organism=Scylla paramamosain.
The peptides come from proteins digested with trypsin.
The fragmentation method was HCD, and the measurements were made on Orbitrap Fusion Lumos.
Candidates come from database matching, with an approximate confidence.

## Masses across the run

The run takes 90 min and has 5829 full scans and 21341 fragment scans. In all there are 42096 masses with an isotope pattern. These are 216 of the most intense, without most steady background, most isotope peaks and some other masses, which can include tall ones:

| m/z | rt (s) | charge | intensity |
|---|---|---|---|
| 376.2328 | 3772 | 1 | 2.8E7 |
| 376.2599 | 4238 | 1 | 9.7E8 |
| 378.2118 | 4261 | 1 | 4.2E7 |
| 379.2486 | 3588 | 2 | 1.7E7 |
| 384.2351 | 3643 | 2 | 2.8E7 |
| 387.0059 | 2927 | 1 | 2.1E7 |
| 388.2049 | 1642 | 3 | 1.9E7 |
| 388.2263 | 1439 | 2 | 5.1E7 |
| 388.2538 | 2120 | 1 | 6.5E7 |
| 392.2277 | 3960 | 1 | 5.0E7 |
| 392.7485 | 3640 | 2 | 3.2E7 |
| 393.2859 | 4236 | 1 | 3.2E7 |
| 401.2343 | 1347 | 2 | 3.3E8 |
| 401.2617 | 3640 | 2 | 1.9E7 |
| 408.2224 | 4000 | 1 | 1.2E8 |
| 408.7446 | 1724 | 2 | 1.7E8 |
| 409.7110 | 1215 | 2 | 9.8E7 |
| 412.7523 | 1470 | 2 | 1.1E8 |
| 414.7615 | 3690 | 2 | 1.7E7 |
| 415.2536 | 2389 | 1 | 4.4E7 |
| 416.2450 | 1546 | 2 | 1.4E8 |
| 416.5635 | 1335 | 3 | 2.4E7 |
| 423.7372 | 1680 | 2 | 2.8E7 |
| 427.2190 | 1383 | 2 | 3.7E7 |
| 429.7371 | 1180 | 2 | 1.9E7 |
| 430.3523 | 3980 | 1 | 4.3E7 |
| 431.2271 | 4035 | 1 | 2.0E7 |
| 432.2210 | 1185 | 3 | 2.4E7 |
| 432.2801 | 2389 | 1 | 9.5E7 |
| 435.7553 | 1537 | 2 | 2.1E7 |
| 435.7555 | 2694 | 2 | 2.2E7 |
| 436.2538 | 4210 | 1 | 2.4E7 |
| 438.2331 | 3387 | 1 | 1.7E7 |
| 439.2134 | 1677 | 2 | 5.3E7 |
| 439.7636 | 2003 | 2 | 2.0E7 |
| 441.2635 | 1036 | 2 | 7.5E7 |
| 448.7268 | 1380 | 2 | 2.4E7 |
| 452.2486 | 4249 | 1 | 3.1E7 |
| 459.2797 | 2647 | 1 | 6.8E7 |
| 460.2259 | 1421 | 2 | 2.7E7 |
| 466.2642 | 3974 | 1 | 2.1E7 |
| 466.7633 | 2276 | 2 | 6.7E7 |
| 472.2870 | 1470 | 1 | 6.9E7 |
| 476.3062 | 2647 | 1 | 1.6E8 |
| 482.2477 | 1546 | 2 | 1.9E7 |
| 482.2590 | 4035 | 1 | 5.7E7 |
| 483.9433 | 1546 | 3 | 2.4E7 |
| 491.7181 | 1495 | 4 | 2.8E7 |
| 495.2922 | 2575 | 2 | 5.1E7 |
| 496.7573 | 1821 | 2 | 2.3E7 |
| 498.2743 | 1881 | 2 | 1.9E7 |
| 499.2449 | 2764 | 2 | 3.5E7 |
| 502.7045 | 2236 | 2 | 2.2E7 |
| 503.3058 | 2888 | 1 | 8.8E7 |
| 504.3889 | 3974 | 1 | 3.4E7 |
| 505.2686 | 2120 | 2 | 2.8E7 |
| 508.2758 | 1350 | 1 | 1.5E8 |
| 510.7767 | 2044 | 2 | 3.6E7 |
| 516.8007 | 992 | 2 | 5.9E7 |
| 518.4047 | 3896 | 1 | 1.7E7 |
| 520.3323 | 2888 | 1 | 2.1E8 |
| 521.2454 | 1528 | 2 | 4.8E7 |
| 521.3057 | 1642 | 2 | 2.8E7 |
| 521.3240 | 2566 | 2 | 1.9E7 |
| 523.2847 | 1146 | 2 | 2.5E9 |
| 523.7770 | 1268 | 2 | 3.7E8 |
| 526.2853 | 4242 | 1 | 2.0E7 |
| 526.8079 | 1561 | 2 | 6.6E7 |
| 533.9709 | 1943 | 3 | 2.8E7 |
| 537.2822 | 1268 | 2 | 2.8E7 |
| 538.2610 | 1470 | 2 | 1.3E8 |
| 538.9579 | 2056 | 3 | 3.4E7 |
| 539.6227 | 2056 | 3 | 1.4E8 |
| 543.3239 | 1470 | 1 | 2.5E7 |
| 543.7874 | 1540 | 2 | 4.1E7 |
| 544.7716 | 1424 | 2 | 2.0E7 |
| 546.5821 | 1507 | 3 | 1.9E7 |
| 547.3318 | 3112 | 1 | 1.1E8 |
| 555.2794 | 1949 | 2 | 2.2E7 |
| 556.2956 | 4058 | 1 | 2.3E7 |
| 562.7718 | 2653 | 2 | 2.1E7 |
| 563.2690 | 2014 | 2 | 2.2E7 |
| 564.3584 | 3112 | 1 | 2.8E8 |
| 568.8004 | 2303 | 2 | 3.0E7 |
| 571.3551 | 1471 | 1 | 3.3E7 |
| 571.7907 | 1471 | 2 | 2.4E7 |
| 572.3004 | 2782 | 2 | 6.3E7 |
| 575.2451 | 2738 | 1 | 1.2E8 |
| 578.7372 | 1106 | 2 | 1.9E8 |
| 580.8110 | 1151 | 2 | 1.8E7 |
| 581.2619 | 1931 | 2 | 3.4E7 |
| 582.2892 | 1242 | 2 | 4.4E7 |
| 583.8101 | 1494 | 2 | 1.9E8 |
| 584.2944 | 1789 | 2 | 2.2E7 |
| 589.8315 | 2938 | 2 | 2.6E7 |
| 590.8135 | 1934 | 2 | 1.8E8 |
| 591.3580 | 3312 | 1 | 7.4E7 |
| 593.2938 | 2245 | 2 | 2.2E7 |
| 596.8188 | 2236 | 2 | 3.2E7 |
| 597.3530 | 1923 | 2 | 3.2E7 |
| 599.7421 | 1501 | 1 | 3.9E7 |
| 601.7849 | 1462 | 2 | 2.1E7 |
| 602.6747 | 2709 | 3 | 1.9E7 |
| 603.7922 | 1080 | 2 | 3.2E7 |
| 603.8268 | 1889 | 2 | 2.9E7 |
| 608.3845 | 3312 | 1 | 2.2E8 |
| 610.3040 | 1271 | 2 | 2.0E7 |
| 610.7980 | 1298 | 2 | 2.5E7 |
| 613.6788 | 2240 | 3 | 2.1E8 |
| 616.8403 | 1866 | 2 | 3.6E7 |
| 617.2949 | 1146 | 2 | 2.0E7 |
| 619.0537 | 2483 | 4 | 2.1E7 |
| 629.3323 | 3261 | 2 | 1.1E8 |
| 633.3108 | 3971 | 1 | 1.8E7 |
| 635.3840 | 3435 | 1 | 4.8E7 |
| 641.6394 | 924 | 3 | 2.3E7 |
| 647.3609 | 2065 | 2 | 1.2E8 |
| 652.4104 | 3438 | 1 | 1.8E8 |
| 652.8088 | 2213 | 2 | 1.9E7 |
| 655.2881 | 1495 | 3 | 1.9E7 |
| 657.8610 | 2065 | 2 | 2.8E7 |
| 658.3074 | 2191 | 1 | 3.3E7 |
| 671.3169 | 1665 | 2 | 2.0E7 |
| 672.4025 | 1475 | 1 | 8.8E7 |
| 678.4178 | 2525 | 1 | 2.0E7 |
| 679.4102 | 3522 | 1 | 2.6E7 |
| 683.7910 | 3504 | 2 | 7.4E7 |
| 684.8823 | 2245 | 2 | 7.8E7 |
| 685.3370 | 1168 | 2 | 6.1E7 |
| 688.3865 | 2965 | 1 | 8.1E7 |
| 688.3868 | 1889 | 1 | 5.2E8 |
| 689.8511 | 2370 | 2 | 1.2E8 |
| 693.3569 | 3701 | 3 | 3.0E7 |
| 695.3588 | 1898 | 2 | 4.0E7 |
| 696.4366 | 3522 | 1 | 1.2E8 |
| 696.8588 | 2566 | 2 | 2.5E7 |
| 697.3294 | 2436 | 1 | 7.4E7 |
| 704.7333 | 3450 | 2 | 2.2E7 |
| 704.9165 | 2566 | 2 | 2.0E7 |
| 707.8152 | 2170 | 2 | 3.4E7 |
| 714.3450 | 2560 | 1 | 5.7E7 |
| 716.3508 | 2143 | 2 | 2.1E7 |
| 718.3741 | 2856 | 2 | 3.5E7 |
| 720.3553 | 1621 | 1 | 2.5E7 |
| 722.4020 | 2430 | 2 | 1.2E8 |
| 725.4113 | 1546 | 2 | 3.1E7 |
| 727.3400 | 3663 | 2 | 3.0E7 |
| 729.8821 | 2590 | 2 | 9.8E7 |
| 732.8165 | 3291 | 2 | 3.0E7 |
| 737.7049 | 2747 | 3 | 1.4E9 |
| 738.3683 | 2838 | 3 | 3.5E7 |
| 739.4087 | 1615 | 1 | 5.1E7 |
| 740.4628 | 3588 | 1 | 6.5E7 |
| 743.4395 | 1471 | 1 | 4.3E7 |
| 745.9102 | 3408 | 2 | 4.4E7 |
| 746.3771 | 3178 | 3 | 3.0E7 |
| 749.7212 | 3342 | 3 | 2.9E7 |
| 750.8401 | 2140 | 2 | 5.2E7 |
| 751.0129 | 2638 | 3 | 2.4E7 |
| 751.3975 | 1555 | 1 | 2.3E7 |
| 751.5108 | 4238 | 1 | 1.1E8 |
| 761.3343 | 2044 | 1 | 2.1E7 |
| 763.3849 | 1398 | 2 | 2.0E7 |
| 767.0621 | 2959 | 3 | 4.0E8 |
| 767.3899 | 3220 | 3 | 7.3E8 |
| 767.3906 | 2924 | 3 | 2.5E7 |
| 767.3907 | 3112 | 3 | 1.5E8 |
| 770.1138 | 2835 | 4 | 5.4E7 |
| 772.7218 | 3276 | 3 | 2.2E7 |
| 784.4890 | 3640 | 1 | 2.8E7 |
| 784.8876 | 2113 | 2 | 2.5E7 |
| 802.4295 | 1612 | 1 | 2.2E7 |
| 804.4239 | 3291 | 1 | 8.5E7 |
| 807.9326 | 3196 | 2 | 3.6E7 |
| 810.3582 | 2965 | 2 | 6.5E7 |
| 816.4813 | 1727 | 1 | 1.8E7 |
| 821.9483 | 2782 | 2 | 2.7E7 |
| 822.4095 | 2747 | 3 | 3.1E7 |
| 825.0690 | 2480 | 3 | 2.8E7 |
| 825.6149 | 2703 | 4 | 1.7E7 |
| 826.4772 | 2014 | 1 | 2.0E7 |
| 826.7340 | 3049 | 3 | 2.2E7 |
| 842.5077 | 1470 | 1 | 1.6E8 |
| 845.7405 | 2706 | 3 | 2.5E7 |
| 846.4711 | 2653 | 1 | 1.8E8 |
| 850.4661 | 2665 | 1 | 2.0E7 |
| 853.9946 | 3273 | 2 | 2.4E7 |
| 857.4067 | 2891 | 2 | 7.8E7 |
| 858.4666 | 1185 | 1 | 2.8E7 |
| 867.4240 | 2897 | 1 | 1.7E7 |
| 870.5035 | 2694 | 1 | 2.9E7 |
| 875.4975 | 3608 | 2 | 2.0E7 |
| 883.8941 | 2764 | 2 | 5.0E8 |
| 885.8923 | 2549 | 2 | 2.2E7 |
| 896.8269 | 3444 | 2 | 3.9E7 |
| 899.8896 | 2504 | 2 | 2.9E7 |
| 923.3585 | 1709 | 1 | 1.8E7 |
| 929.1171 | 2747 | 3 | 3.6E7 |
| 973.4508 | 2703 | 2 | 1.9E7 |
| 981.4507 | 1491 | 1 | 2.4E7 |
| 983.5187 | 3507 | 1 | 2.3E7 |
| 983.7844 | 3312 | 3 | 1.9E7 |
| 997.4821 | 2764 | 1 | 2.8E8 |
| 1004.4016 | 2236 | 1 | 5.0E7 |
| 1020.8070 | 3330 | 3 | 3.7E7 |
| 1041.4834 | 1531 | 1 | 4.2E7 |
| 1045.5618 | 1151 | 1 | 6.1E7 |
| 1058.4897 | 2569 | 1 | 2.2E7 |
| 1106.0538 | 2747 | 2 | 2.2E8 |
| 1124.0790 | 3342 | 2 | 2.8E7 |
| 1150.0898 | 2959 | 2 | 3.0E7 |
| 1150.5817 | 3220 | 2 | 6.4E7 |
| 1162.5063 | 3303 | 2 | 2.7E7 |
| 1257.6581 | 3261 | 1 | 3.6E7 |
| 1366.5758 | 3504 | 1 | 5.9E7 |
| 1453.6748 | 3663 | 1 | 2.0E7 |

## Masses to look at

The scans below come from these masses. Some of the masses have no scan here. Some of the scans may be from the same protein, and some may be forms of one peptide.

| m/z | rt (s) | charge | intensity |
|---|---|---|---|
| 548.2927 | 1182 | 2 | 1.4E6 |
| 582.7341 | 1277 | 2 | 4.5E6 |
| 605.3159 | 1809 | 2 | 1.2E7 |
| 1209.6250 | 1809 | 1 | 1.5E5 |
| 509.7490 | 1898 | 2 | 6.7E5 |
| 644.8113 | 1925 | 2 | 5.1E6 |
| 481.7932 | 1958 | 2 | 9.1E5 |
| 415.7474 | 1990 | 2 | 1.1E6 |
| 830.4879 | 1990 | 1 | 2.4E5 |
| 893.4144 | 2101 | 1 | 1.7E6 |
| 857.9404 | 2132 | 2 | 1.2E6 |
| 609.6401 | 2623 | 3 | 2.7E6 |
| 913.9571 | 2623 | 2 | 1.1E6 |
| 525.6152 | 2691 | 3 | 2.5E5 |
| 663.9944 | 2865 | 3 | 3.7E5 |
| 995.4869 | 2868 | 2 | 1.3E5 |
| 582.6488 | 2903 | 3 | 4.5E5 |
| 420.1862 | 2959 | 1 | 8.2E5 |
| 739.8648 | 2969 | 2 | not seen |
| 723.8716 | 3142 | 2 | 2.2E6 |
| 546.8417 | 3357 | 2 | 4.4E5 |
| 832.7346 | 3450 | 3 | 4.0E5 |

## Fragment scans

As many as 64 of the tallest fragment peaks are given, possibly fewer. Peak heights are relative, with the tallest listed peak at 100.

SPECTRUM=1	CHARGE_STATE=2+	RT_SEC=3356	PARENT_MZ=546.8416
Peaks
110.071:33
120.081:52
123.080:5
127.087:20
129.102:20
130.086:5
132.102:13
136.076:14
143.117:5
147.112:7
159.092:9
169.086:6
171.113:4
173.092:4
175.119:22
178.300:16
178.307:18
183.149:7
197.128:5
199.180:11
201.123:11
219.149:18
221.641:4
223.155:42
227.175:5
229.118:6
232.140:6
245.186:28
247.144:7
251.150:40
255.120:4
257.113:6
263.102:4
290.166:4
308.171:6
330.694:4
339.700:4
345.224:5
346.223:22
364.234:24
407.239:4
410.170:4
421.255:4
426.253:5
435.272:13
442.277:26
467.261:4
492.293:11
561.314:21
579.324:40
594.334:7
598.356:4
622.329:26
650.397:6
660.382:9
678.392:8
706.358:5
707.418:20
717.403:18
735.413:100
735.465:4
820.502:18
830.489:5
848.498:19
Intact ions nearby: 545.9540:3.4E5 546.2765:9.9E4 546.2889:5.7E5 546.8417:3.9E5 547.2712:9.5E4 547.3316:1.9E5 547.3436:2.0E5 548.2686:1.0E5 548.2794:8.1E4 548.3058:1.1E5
Putative IDs:
1. HIIAGSVGLLL [0.99]
Source protein: NADH dehydrogenase [ubiquinone] 1 subunit C2 (O3P69_017206, A0AAW0TZ57)
Interpreted peaks:
y1: 132.10
y2: 245.19
b2: 251.15
b3: 364.23
b4: 435.27
b5: 492.29
b6: 579.32
b6 2+: 290.17
b7: 678.39
b7 2+: 339.70
b8: 735.41
b9: 848.50
y2-H2O: 227.18
b3-H2O: 346.22
b6-H2O: 561.31
b7-H2O: 660.38
b7-H2O 2+: 330.69
b8-H2O: 717.40
b9-H2O: 830.49
a2: 223.16
a7: 650.40
a8: 707.42
a9: 820.50
int GL-CO: 143.12
int GL: 171.11
immonium H: 110.07

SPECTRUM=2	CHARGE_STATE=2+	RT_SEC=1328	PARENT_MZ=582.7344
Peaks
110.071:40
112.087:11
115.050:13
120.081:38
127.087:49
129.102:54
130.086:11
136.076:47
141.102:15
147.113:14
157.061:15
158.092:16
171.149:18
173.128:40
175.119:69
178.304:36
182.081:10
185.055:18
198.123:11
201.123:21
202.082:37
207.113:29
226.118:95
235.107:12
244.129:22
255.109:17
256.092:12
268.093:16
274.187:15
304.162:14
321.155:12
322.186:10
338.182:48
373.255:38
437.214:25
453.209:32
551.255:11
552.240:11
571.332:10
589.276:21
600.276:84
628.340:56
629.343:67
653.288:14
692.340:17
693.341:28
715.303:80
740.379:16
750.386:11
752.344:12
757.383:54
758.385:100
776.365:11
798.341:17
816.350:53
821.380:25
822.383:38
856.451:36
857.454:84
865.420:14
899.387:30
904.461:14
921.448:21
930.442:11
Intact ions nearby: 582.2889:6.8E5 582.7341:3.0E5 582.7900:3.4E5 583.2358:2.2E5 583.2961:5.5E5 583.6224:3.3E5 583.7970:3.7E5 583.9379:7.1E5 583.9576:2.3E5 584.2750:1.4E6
Putative IDs:
1. SNM(ox)TDFDRY [0.99]
Source protein: Large ribosomal subunit protein eL14 (O3P69_011383, A0AAW0T5G2)
Interpreted peaks:
y1: 182.08
y2: 338.18
y3: 453.21
y4: 600.28
y5: 715.30
y6: 816.35
b2: 202.08
y2-NH3: 321.16
y6-H2O: 798.34
y7-CH4SO: 899.39
b2-NH3: 185.06
immonium R-NH3: 112.09
immonium F: 120.08
immonium Y: 136.08

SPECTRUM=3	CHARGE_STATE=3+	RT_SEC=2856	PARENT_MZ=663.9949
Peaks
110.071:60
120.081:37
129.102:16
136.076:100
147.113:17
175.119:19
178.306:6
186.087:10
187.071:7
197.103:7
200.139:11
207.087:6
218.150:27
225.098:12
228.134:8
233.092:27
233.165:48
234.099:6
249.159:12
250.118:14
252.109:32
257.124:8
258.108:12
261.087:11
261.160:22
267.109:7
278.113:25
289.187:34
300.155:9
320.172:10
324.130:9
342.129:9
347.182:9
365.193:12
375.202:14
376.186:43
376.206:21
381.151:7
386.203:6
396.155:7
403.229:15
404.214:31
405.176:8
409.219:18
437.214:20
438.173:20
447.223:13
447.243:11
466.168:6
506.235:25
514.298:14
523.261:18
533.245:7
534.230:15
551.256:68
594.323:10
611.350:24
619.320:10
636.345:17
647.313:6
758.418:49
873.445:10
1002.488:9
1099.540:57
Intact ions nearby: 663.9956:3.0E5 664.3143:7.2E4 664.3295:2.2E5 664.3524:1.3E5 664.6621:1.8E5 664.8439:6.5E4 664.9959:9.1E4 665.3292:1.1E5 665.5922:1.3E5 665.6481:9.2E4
Putative IDs:
1. YNYILSHPEDFPPIER [0.99]
Source protein: NADH dehydrogenase [ubiquinone] 1 subunit C2 (O3P69_017206, A0AAW0TZ57)
Interpreted peaks:
y1: 175.12
y4: 514.30
y5: 611.35
y6: 758.42
y7: 873.45
y8: 1002.49
y9: 1099.54
b2: 278.11
y5-NH3: 594.32
b2-NH3: 261.09
b7-H2O 2+: 437.21
a2: 250.12
int PED: 342.13
immonium H: 110.07
immonium F: 120.08
immonium Y: 136.08

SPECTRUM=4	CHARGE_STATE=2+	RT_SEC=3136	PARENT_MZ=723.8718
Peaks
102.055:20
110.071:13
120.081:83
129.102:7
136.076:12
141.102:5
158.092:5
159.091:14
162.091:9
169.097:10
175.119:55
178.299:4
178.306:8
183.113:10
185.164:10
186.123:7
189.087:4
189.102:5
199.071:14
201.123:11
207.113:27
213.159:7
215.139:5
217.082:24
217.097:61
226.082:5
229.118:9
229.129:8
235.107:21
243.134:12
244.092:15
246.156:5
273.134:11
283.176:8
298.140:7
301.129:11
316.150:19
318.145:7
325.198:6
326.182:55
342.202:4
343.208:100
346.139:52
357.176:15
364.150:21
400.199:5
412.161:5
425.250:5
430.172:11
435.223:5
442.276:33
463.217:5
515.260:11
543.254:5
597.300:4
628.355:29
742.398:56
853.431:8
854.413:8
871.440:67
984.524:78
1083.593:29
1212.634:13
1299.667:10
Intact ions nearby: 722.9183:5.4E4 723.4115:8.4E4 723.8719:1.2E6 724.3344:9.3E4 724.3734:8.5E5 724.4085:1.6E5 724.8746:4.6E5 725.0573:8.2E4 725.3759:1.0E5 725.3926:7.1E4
Putative IDs:
1. FSEVLENWVPAR [0.99]
Source protein: NADH dehydrogenase [ubiquinone] 1 subunit C2 (O3P69_017206, A0AAW0TZ57)
Interpreted peaks:
y1: 175.12
y2: 246.16
y3: 343.21
y4: 442.28
y5: 628.36
y6: 742.40
y7: 871.44
y8: 984.52
y9: 1083.59
y10: 1212.63
y11: 1299.67
b2: 235.11
b3: 364.15
b4: 463.22
y1-NH3: 158.09
y2-NH3: 229.13
y3-H2O: 325.20
y3-NH3: 326.18
y4-NH3: 425.25
y7-H2O: 853.43
y7-NH3: 854.41
b2-H2O: 217.10
b3-H2O: 346.14
a2: 207.11
a4: 435.22
int PA-CO: 141.10
int PA: 169.10
int VL-CO: 185.16
int SE-CO: 189.09
int SE-H2O: 199.07
int EV-CO: 201.12
int VL: 213.16
int LE-CO: 215.14
int SE: 217.08
int EN-H2O: 226.08
int EV: 229.12
int LE: 243.13
int EN: 244.09
int NW-CO: 273.13
int SEV-H2O: 298.14
int NW: 301.13
int SEV: 316.15
int EVL: 342.20
int LEN: 357.18
int NWV: 400.20
int ENW-H2O: 412.16
int ENW: 430.17
int LENW: 543.25
immonium E: 102.06
immonium F: 120.08
immonium W: 159.09

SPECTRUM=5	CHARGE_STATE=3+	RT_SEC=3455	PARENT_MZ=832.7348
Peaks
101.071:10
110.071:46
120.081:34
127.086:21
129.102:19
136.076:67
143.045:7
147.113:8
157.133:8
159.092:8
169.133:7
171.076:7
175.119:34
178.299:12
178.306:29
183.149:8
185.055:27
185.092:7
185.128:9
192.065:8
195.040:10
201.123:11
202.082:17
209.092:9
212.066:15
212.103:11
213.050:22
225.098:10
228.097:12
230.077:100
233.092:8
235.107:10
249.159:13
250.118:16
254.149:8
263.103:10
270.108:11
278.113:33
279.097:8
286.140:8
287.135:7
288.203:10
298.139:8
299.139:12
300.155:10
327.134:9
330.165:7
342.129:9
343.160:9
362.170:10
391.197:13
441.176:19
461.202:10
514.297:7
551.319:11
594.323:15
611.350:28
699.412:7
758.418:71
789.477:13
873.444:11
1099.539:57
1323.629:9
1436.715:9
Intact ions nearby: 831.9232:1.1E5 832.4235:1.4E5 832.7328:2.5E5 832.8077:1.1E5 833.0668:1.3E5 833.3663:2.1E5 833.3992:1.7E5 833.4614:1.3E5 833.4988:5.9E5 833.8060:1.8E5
Putative IDs:
1. DNIYYNYILSHPEDFPPIER with an M+1 precursor [0.99]
Source protein: NADH dehydrogenase [ubiquinone] 1 subunit C2 (O3P69_017206, A0AAW0TZ57)
Interpreted peaks:
y1: 175.12
y4: 514.30
y5: 611.35
y6: 758.42
y7: 873.44
y9: 1099.54
y11: 1323.63
y12: 1436.72
b2: 230.08
b3: 343.16
y2-NH3: 287.14
y5-NH3: 594.32
b2-H2O: 212.07
b2-NH3: 213.05
a2: 202.08
int LS: 201.12
int SH: 225.10
int DF-CO: 235.11
int YN-CO: 250.12
int DF: 263.10
int YN: 278.11
int YY-CO: 299.14
int YY: 327.13
int PED: 342.13
int NIY: 391.20
int YYN: 441.18
immonium H: 110.07
immonium F: 120.08
immonium Y: 136.08

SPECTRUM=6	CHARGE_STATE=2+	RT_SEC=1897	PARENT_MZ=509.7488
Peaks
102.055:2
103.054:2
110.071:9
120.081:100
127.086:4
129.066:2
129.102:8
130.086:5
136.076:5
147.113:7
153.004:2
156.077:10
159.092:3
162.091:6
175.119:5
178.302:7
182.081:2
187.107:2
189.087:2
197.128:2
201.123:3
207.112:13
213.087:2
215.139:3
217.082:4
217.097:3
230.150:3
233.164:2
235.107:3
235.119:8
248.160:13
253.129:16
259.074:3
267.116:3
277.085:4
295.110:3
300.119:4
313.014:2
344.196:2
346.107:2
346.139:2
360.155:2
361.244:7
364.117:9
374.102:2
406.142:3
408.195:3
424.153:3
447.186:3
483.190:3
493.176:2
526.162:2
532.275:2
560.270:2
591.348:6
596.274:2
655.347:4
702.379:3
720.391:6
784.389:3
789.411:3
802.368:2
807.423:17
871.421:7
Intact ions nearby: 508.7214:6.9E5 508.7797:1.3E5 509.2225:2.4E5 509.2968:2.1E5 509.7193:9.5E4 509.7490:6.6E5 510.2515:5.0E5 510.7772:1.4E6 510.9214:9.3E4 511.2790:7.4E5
Putative IDs:
1. FSEM(ox)FLTK [0.95]
Source protein: Large ribosomal subunit protein eL14 (O3P69_011383, A0AAW0T5G2)
Interpreted peaks:
y1: 147.11
y2: 248.16
y3: 361.24
y5: 655.35
y6: 784.39
y7: 871.42
b2: 235.11
y1-H2O: 129.10
y1-NH3: 130.09
y2-H2O: 230.15
y5-CH4SO: 591.35
y6-CH4SO: 720.39
y7-CH4SO: 807.42
b2-H2O: 217.10
b3-H2O: 346.14
b4-CH4SO: 447.19
b4-H2O: 493.18
a2: 207.11
int SE-CO: 189.09
int LT-H2O: 197.13
int LT: 215.14
int SE: 217.08
int EM(ox)-H2O: 259.07
int M(ox)F-CO: 267.12
int EM(ox): 277.09
int M(ox)F: 295.11
int SEM(ox)-H2O: 346.11
int SEM(ox): 364.12
int EM(ox)F-H2O: 406.14
int M(ox)FL: 408.20
int EM(ox)F: 424.15
immonium E: 102.06
immonium F: 120.08

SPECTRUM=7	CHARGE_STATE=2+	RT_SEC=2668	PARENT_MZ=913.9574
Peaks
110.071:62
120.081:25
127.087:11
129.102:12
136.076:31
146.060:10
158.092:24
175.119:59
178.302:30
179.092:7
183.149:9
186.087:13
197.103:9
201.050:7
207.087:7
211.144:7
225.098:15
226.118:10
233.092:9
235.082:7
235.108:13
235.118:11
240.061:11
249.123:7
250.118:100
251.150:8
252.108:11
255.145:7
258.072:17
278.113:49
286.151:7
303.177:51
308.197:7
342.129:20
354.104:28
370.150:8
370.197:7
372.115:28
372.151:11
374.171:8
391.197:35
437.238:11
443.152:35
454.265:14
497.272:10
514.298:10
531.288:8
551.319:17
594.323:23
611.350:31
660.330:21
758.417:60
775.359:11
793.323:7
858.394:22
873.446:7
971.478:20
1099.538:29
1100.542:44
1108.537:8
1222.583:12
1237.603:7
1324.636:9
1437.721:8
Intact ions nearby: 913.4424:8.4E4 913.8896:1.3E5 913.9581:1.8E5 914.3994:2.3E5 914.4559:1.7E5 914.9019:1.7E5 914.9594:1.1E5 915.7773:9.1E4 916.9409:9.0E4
Against scan 3, this peptide measures about 163.06 Da lighter. The peaks in common include that scan's y1, y4, y5, y6, y7 and y9.
Putative IDs:
1. NYILSHPEDFPPIER [0.99]
Source protein: NADH dehydrogenase [ubiquinone] 1 subunit C2 (O3P69_017206, A0AAW0TZ57)
Interpreted peaks:
y1: 175.12
y4: 514.30
y5: 611.35
y6: 758.42
y7: 873.45
y9: 1099.54
b2: 278.11
b3: 391.20
y1-NH3: 158.09
y2-H2O: 286.15
y4-NH3: 497.27
y5-NH3: 594.32
b3-NH3: 374.17
a2: 250.12
int PI-CO: 183.15
int SH-CO: 197.10
int SH-H2O: 207.09
int PI: 211.14
int SH: 225.10
int HP: 235.12
int PPI: 308.20
int PED: 342.13
int PPIE: 437.24
immonium H: 110.07
immonium F: 120.08
immonium Y: 136.08

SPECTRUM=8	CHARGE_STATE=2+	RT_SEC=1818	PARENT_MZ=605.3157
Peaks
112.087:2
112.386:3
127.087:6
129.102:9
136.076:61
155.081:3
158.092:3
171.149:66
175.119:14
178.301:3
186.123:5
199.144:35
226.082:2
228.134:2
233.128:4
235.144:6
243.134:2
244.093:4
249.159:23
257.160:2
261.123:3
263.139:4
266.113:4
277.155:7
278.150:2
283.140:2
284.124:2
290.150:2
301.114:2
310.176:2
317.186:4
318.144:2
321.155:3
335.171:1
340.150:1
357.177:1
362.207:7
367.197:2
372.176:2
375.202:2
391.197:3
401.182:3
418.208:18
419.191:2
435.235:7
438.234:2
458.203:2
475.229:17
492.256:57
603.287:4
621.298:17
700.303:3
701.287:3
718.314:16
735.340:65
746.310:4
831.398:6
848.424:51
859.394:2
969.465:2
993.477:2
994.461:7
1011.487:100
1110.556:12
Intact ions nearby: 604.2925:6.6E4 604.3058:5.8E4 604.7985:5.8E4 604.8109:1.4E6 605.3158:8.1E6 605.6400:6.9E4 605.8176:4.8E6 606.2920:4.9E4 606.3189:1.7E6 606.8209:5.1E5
Putative IDs:
1. VVYLNEGPYR [0.99]
Source protein: Large ribosomal subunit protein eL14 (O3P69_011383, A0AAW0T5G2)
Interpreted peaks:
y1: 175.12
y3: 435.24
y4: 492.26
y5: 621.30
y6: 735.34
y7: 848.42
y8: 1011.49
y9: 1110.56
b2: 199.14
b3: 362.21
y1-NH3: 158.09
y2-NH3: 321.16
y3-NH3: 418.21
y4-NH3: 475.23
y5-H2O: 603.29
y6-NH3: 718.31
y7-NH3: 831.40
y8-H2O: 993.48
y8-NH3: 994.46
a2: 171.15
int GP-CO: 127.09
int GP: 155.08
int NE-H2O: 226.08
int LN: 228.13
int PY-CO: 233.13
int VY-CO: 235.14
int NE: 244.09
int YL-CO: 249.16
int PY: 261.12
int VY: 263.14
int EGP-H2O: 266.11
int YL: 277.16
int EGP: 284.12
int NEG: 301.11
int GPY: 318.14
int LNE: 357.18
int YLN: 391.20
immonium R-NH3: 112.09
immonium Y: 136.08

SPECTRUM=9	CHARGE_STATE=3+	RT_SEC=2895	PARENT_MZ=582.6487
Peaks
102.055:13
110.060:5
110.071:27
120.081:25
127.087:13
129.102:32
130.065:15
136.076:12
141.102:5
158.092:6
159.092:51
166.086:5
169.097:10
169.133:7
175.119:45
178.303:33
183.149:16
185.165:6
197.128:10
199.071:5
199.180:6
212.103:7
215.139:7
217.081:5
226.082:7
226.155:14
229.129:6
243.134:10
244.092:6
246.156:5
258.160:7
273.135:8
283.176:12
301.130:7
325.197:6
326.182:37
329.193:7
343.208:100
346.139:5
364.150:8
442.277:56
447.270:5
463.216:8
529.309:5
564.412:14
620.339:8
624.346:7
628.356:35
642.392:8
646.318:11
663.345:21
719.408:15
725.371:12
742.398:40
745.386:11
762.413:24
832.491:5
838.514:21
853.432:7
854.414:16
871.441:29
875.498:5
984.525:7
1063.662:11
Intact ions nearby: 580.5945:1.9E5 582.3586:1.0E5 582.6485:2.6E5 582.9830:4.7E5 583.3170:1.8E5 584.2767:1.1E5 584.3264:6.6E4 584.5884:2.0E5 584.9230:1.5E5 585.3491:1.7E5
Compared with scan 4, this peptide measures about 299.20 Da heavier. The peaks in common include that scan's y1, y2, y3, y4, y5, y6, y7 and y8. Moved by the same mass: that scan's b3 to 663.35 (b5 here), b4 to 762.41 (b6 here).
Putative IDs:
1. KK(carb)FSEVLENWVPAR [0.85]
Source protein: NADH dehydrogenase [ubiquinone] 1 subunit C2 (O3P69_017206, A0AAW0TZ57)
Interpreted peaks:
y1: 175.12
y2: 246.16
y3: 343.21
y4: 442.28
y5: 628.36
y6: 742.40
y7: 871.44
y8: 984.53
b3: 447.27
b5: 663.35
b6: 762.41
b7: 875.50
y1-NH3: 158.09
y2-NH3: 229.13
y3-H2O: 325.20
y3-NH3: 326.18
y6-NH3: 725.37
y7-H2O: 853.43
y7-NH3: 854.41
b2-NH3: 283.18
b5-NH3: 646.32
b6-NH3: 745.39
int PA-CO: 141.10
int PA: 169.10
int VP-CO: 169.13
int VP: 197.13
int SE-H2O: 199.07
int LE-CO: 215.14
int SE: 217.08
int EN-H2O: 226.08
int LE: 243.13
int EN: 244.09
int NW-CO: 273.14
int NW: 301.13
int FSE-H2O: 346.14
int FSE: 364.15
int FSEV: 463.22
immonium E: 102.06
immonium F: 120.08
immonium W: 159.09

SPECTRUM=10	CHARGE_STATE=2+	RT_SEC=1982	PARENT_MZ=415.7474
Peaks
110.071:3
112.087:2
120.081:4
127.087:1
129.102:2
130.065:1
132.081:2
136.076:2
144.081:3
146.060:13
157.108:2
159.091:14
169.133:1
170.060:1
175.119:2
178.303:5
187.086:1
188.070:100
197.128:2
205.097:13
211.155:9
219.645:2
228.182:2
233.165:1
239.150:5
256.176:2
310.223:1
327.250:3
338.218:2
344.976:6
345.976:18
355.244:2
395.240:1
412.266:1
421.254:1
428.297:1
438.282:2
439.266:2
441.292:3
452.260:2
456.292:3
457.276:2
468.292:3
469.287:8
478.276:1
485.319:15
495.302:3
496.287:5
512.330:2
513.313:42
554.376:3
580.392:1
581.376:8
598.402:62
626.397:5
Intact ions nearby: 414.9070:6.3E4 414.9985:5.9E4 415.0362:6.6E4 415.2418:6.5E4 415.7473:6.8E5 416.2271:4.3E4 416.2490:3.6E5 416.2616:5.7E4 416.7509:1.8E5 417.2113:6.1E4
Putative IDs:
1. RVVTGIW [0.98]
Source protein: 60S ribosomal protein L37a (O3P69_011601, A0AAW0T6F1)
Interpreted peaks:
y1: 205.10
b2: 256.18
b3: 355.24
b4: 456.29
b5: 513.31
b6: 626.40
y1-H2O: 187.09
b2-NH3: 239.15
b3-NH3: 338.22
b4-H2O: 438.28
b4-NH3: 439.27
b4-H2O 2+: 219.65
b5-H2O: 495.30
b5-NH3: 496.29
a2: 228.18
a3: 327.25
a4: 428.30
a5: 485.32
a6: 598.40
immonium R-NH3: 112.09
immonium W: 159.09

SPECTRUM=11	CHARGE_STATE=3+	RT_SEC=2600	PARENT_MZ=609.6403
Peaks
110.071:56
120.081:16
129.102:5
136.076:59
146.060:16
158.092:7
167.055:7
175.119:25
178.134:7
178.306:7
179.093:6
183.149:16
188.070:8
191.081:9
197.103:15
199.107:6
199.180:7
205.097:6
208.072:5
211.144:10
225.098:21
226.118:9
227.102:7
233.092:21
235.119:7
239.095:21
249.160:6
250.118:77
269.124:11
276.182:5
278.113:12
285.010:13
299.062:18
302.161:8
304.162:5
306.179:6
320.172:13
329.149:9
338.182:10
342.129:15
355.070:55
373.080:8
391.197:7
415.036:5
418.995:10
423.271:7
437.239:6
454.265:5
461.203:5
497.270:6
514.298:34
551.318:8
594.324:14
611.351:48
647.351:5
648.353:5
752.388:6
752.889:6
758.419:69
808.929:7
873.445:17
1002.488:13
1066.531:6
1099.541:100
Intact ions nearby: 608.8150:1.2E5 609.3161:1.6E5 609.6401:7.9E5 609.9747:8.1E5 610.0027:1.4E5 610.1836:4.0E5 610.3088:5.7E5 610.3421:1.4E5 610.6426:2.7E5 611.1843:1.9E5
Same neutral mass as scan 7, at another charge. Shared peaks include scan 7's b2, b3, y1, y4, y5, y6, y7 and y9.
Putative IDs:
1. NYILSHPEDFPPIER [0.99]
Source protein: NADH dehydrogenase [ubiquinone] 1 subunit C2 (O3P69_017206, A0AAW0TZ57)
Interpreted peaks:
y1: 175.12
y2: 304.16
y4: 514.30
y5: 611.35
y5 2+: 306.18
y6: 758.42
y7: 873.45
y8: 1002.49
y9: 1099.54
b2: 278.11
b3: 391.20
y1-NH3: 158.09
y4-NH3: 497.27
y5-NH3: 594.32
a2: 250.12
int PI-CO: 183.15
int SH-CO: 197.10
int PE-CO: 199.11
int PI: 211.14
int SH: 225.10
int PE: 227.10
int HP: 235.12
int LSH-H2O: 320.17
int LSH: 338.18
int PED: 342.13
int PPIE: 437.24
immonium H: 110.07
immonium F: 120.08
immonium Y: 136.08

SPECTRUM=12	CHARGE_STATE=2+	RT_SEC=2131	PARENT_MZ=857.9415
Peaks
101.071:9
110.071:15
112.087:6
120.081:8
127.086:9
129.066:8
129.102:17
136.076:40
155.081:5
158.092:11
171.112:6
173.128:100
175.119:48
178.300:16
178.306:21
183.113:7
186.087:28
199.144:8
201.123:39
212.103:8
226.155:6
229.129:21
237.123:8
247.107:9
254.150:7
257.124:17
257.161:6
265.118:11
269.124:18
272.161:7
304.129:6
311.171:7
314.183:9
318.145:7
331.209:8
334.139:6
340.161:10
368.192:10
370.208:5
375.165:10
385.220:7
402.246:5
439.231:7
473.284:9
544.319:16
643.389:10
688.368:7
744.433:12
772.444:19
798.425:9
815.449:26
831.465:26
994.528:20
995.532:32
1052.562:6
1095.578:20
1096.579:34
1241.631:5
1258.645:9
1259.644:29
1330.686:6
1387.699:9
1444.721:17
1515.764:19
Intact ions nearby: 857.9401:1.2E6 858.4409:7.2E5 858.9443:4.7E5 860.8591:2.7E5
Putative IDs:
1. TVAGGAYTYSTVAAAGVR [0.99]
Source protein: 60S ribosomal protein L37a (O3P69_011601, A0AAW0T6F1)
Interpreted peaks:
y1: 175.12
y3: 331.21
y4: 402.25
y5: 473.28
y6: 544.32
y7: 643.39
y8: 744.43
y9: 831.47
y10: 994.53
y11: 1095.58
y12: 1258.65
b2: 201.12
b3: 272.16
y1-NH3: 158.09
y2-NH3: 257.16
y3-NH3: 314.18
y4-NH3: 385.22
b2-H2O: 183.11
b3-H2O: 254.15
b4-H2O: 311.17
b5-H2O: 368.19
b6-H2O: 439.23
a2: 173.13
int AG-CO: 101.07
int AG: 129.07
int VA: 171.11
int AGG: 186.09
int YT-CO: 237.12
int YT-H2O: 247.11
int AGGA: 257.12
int YT: 265.12
immonium R-NH3: 112.09
immonium Y: 136.08

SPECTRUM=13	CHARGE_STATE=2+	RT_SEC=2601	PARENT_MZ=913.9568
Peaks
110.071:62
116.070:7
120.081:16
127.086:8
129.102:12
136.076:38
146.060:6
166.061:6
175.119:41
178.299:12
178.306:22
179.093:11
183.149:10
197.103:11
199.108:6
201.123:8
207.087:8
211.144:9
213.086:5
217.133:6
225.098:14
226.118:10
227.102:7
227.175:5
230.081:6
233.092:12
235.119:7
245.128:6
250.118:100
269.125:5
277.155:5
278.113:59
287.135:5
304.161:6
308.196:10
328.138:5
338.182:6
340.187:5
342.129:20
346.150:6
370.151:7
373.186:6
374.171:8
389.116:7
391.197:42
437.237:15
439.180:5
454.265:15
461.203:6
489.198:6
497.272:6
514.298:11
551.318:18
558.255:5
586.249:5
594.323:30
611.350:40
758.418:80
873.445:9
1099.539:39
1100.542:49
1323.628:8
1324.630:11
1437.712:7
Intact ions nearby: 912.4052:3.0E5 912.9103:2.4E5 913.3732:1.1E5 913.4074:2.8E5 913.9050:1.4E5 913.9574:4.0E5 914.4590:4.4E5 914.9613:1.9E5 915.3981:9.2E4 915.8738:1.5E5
Same neutral mass as scan 11, in a different charge state and at about the same time. Shared peaks include scan 11's b3, y1, y2, y4, y5, y6, y7 and y9.
Putative IDs:
1. NYILSHPEDFPPIER [0.99]
Source protein: NADH dehydrogenase [ubiquinone] 1 subunit C2 (O3P69_017206, A0AAW0TZ57)
Interpreted peaks:
y1: 175.12
y2: 304.16
y4: 514.30
y5: 611.35
y6: 758.42
y7: 873.45
y9: 1099.54
y11: 1323.63
b2: 278.11
b3: 391.20
y2-NH3: 287.14
y4-NH3: 497.27
y5-NH3: 594.32
b3-H2O: 373.19
b3-NH3: 374.17
a2: 250.12
int PI-CO: 183.15
int SH-CO: 197.10
int PE-CO: 199.11
int LS: 201.12
int SH-H2O: 207.09
int PI: 211.14
int FP-CO: 217.13
int SH: 225.10
int PE: 227.10
int IL: 227.18
int HP: 235.12
int FP: 245.13
int YI: 277.16
int PPI: 308.20
int LSH: 338.18
int PIE: 340.19
int PED: 342.13
int PPIE: 437.24
int PEDF: 489.20
int PEDFP: 586.25
immonium H: 110.07
immonium F: 120.08
immonium Y: 136.08
y9 isotope: 1100.54
y11 isotope: 1324.63

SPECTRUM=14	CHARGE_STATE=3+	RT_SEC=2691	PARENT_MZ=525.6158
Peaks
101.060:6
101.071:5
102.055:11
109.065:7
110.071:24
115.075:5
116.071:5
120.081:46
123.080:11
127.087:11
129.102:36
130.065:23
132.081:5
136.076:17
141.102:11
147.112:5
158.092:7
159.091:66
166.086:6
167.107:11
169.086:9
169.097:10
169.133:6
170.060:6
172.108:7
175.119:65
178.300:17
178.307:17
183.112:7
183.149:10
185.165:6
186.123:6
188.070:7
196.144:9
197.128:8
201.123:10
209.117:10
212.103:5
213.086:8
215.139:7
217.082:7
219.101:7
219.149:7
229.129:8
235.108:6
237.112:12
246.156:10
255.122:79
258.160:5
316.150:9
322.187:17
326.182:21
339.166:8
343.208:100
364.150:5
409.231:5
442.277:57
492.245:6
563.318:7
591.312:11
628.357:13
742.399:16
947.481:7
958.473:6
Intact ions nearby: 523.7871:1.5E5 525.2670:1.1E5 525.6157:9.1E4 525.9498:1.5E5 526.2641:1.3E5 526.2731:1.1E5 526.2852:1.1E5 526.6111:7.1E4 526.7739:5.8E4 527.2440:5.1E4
Relative to scan 4, the neutral mass is about 128.10 Da heavier. Recurring here: that scan's y1, y2, y3, y4, y5 and y6. Moved by the same mass: scan 4's b3 to 492.25 (b4 here), b4 to 591.31 (b5 here).
Putative IDs:
1. KFSEVLENWVPAR [0.99]
Source protein: NADH dehydrogenase [ubiquinone] 1 subunit C2 (O3P69_017206, A0AAW0TZ57)
Interpreted peaks:
y1: 175.12
y2: 246.16
y3: 343.21
y3 2+: 172.11
y4: 442.28
y5: 628.36
y6: 742.40
b4: 492.25
b5: 591.31
b8: 947.48
y1-NH3: 158.09
y2-NH3: 229.13
y3-NH3: 326.18
b2-H2O: 258.16
a5: 563.32
int PA-CO: 141.10
int PA: 169.10
int VP-CO: 169.13
int VP: 197.13
int SE: 217.08
int FS: 235.11
int SEV: 316.15
int FSE: 364.15
immonium E: 102.06
immonium F: 120.08
immonium W: 159.09

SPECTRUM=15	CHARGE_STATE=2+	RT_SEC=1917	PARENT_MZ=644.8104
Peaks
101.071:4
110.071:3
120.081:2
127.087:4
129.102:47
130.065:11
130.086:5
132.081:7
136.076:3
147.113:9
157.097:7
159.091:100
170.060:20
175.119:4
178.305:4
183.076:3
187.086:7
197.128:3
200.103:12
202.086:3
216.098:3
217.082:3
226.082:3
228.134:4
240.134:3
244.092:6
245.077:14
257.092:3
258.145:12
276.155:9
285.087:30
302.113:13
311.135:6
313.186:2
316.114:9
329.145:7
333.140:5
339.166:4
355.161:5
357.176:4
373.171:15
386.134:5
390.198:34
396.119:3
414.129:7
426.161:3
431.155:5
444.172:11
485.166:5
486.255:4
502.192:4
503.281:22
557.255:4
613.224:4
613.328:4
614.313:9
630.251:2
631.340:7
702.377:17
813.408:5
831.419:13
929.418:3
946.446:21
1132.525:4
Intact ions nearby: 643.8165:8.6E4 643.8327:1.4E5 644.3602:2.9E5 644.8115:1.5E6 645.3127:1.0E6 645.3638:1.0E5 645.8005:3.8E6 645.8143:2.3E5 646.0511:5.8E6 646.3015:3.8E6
Putative IDs:
1. GVWDEAQINEK [0.99]
Source protein: Large ribosomal subunit protein eL14 (O3P69_011383, A0AAW0T5G2)
Interpreted peaks:
y1: 147.11
y2: 276.16
y3: 390.20
y4: 503.28
y5: 631.34
y6: 702.38
y7: 831.42
y8: 946.45
y9: 1132.53
b2: 157.10
y1-NH3: 130.09
y2-H2O: 258.15
y3-NH3: 373.17
y4-NH3: 486.26
y5-H2O: 613.33
y5-NH3: 614.31
y7-H2O: 813.41
y8-NH3: 929.42
a2: 129.10
int AQ: 200.10
int NE-CO: 216.10
int DE-CO: 217.08
int NE-H2O: 226.08
int IN: 228.13
int NE: 244.09
int DE: 245.08
int WD: 302.11
int EAQ-H2O: 311.14
int AQI: 313.19
int DEA: 316.11
int EAQ: 329.15
int INE-H2O: 339.17
int INE: 357.18
int WDE: 431.16
int DEAQ: 444.17
int WDEA: 502.19
immonium Q: 101.07
immonium W: 159.09

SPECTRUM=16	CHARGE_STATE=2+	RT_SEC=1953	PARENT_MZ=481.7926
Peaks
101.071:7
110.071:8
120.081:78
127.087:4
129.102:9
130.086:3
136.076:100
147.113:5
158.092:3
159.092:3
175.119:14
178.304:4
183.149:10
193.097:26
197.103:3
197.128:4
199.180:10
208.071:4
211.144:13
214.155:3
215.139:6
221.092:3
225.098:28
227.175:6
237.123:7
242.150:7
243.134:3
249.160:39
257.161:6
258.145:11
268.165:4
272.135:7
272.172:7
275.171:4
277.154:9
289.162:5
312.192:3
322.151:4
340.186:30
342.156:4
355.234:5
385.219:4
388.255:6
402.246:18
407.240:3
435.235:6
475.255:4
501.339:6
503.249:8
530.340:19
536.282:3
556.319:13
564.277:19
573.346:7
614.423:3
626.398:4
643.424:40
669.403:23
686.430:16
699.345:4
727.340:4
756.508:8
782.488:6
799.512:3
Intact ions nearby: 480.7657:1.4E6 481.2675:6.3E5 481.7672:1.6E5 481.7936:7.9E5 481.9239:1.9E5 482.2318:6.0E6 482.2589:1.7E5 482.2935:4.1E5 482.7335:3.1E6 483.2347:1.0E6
Putative IDs:
1. YLLK(carb)INR [0.85]
Source protein: Large ribosomal subunit protein eL14 (O3P69_011383, A0AAW0T5G2)
Interpreted peaks:
y1: 175.12
y2: 289.16
y3: 402.25
y4: 573.35
y5: 686.43
y6: 799.51
b2: 277.15
y1-NH3: 158.09
y2-NH3: 272.14
y3-NH3: 385.22
y4-NH3: 556.32
y5-NH3: 669.40
y6-NH3: 782.49
a2: 249.16
immonium Y: 136.08

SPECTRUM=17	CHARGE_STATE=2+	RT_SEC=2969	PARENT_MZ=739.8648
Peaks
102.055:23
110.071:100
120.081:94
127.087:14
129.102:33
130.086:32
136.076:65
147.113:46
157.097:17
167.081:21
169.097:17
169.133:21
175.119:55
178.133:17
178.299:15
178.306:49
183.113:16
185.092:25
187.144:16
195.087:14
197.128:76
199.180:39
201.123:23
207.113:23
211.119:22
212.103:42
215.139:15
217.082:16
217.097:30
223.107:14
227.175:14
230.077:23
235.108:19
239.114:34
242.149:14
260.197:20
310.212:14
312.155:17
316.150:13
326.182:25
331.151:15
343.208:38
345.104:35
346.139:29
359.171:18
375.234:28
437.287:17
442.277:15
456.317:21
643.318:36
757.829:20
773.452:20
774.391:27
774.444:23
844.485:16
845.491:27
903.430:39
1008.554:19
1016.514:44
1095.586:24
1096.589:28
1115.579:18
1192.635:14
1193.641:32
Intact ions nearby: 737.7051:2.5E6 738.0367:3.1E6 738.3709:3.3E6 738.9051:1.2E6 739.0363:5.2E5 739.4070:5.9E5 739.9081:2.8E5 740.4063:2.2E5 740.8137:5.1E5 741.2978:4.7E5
Against scan 4, the neutral mass is about 31.99 Da heavier. Shared peaks include scan 4's b2, y1, y3 and y4. Moved by the same mass: scan 4's y6 to 774.39, y7 to 903.43, y8 to 1016.51, y9 to 1115.58.
Putative IDs:
1. FSEVLENW(diox)VPAR [0.90]
Source protein: NADH dehydrogenase [ubiquinone] 1 subunit C2 (O3P69_017206, A0AAW0TZ57)
Interpreted peaks:
y1: 175.12
y3: 343.21
y4: 442.28
y6: 774.39
y7: 903.43
y8: 1016.51
y9: 1115.58
b2: 235.11
y3-NH3: 326.18
y5-NH3: 643.32
b2-H2O: 217.10
b3-H2O: 346.14
a2: 207.11
int SEV: 316.15
immonium E: 102.06
immonium F: 120.08

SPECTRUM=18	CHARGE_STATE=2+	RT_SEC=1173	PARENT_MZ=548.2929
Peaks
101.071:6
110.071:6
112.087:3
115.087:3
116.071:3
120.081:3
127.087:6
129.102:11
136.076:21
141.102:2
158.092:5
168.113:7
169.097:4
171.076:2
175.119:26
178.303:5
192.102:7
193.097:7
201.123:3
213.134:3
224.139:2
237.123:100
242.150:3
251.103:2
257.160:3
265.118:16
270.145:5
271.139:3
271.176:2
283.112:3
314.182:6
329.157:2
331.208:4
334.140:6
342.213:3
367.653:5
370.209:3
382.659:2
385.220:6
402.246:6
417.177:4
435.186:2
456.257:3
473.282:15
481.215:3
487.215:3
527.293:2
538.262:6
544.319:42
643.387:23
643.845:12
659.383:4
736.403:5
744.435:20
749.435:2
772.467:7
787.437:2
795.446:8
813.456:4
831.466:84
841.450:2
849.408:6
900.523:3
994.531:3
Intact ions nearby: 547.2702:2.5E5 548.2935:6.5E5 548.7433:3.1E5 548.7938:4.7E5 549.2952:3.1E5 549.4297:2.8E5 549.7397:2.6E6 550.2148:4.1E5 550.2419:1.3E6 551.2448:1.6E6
Against scan 12, this peptide measures about 619.30 Da lighter. The peaks in common include that scan's y3, y4, y5, y6, y7, y8, y9 and y10.
Putative IDs:
1. TYSTVAAAGVR [0.99]
Source protein: 60S ribosomal protein L37a (O3P69_011601, A0AAW0T6F1)
Interpreted peaks:
y1: 175.12
y3: 331.21
y4: 402.25
y5: 473.28
y6: 544.32
y7: 643.39
y8: 744.44
y9: 831.47
y10: 994.53
b2: 265.12
y1-NH3: 158.09
y2-NH3: 257.16
y3-NH3: 314.18
y4-NH3: 385.22
y5-NH3: 456.26
y6-NH3: 527.29
y9-H2O: 813.46
b3-H2O: 334.14
b4-H2O: 435.19
a2: 237.12
int TV: 201.12
int VAA: 242.15
int YS: 251.10
int AAAG: 271.14
immonium R-NH3: 112.09
immonium Y: 136.08

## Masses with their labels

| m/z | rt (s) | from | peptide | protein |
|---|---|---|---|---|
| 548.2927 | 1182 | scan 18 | TYSTVAAAGVR | 60S ribosomal protein L37a (A0AAW0T6F1) |
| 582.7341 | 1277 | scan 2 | SNM(ox)TDFDRY | Large ribosomal subunit protein eL14 (A0AAW0T5G2) |
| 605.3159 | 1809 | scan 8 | VVYLNEGPYR | Large ribosomal subunit protein eL14 (A0AAW0T5G2) |
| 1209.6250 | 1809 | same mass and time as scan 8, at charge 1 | VVYLNEGPYR | Large ribosomal subunit protein eL14 (A0AAW0T5G2) |
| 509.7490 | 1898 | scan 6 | FSEM(ox)FLTK | Large ribosomal subunit protein eL14 (A0AAW0T5G2) |
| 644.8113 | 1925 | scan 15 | GVWDEAQINEK | Large ribosomal subunit protein eL14 (A0AAW0T5G2) |
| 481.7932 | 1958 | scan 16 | YLLK(carb)INR | Large ribosomal subunit protein eL14 (A0AAW0T5G2) |
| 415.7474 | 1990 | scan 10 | RVVTGIW | 60S ribosomal protein L37a (A0AAW0T6F1) |
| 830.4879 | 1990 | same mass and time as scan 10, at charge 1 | RVVTGIW | 60S ribosomal protein L37a (A0AAW0T6F1) |
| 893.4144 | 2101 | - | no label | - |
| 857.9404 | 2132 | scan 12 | TVAGGAYTYSTVAAAGVR | 60S ribosomal protein L37a (A0AAW0T6F1) |
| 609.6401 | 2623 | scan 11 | NYILSHPEDFPPIER | NADH dehydrogenase [ubiquinone] 1 subunit C2 (A0AAW0TZ57) |
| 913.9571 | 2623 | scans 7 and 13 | NYILSHPEDFPPIER | NADH dehydrogenase [ubiquinone] 1 subunit C2 (A0AAW0TZ57) |
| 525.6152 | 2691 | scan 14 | KFSEVLENWVPAR | NADH dehydrogenase [ubiquinone] 1 subunit C2 (A0AAW0TZ57) |
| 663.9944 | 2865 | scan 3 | YNYILSHPEDFPPIER | NADH dehydrogenase [ubiquinone] 1 subunit C2 (A0AAW0TZ57) |
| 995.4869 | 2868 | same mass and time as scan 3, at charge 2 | YNYILSHPEDFPPIER | NADH dehydrogenase [ubiquinone] 1 subunit C2 (A0AAW0TZ57) |
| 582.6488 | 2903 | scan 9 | KK(carb)FSEVLENWVPAR | NADH dehydrogenase [ubiquinone] 1 subunit C2 (A0AAW0TZ57) |
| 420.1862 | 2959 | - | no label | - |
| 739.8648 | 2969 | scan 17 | FSEVLENW(diox)VPAR | NADH dehydrogenase [ubiquinone] 1 subunit C2 (A0AAW0TZ57) |
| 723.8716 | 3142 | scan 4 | FSEVLENWVPAR | NADH dehydrogenase [ubiquinone] 1 subunit C2 (A0AAW0TZ57) |
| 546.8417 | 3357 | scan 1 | HIIAGSVGLLL | NADH dehydrogenase [ubiquinone] 1 subunit C2 (A0AAW0TZ57) |
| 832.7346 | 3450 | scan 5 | DNIYYNYILSHPEDFPPIER with an M+1 precursor | NADH dehydrogenase [ubiquinone] 1 subunit C2 (A0AAW0TZ57) |

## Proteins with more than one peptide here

- Scans 1, 3, 4, 5, 7, 9, 11, 13, 14 and 17: 7 peptides of NADH dehydrogenase [ubiquinone] 1 subunit C2 (O3P69_017206, A0AAW0TZ57). These scans cover residues 62-72 and 88-121 of its 121 residues.
- Scans 2, 6, 8, 15 and 16: 5 peptides of Large ribosomal subunit protein eL14 (O3P69_011383, A0AAW0T5G2). These scans cover residues 15-24, 55-69, 78-88 and 105-113 of its 153 residues.
- Scans 10, 12 and 18: 3 peptides of 60S ribosomal protein L37a (O3P69_011601, A0AAW0T6F1). These scans cover residues 68-74 and 82-99 of its 114 residues.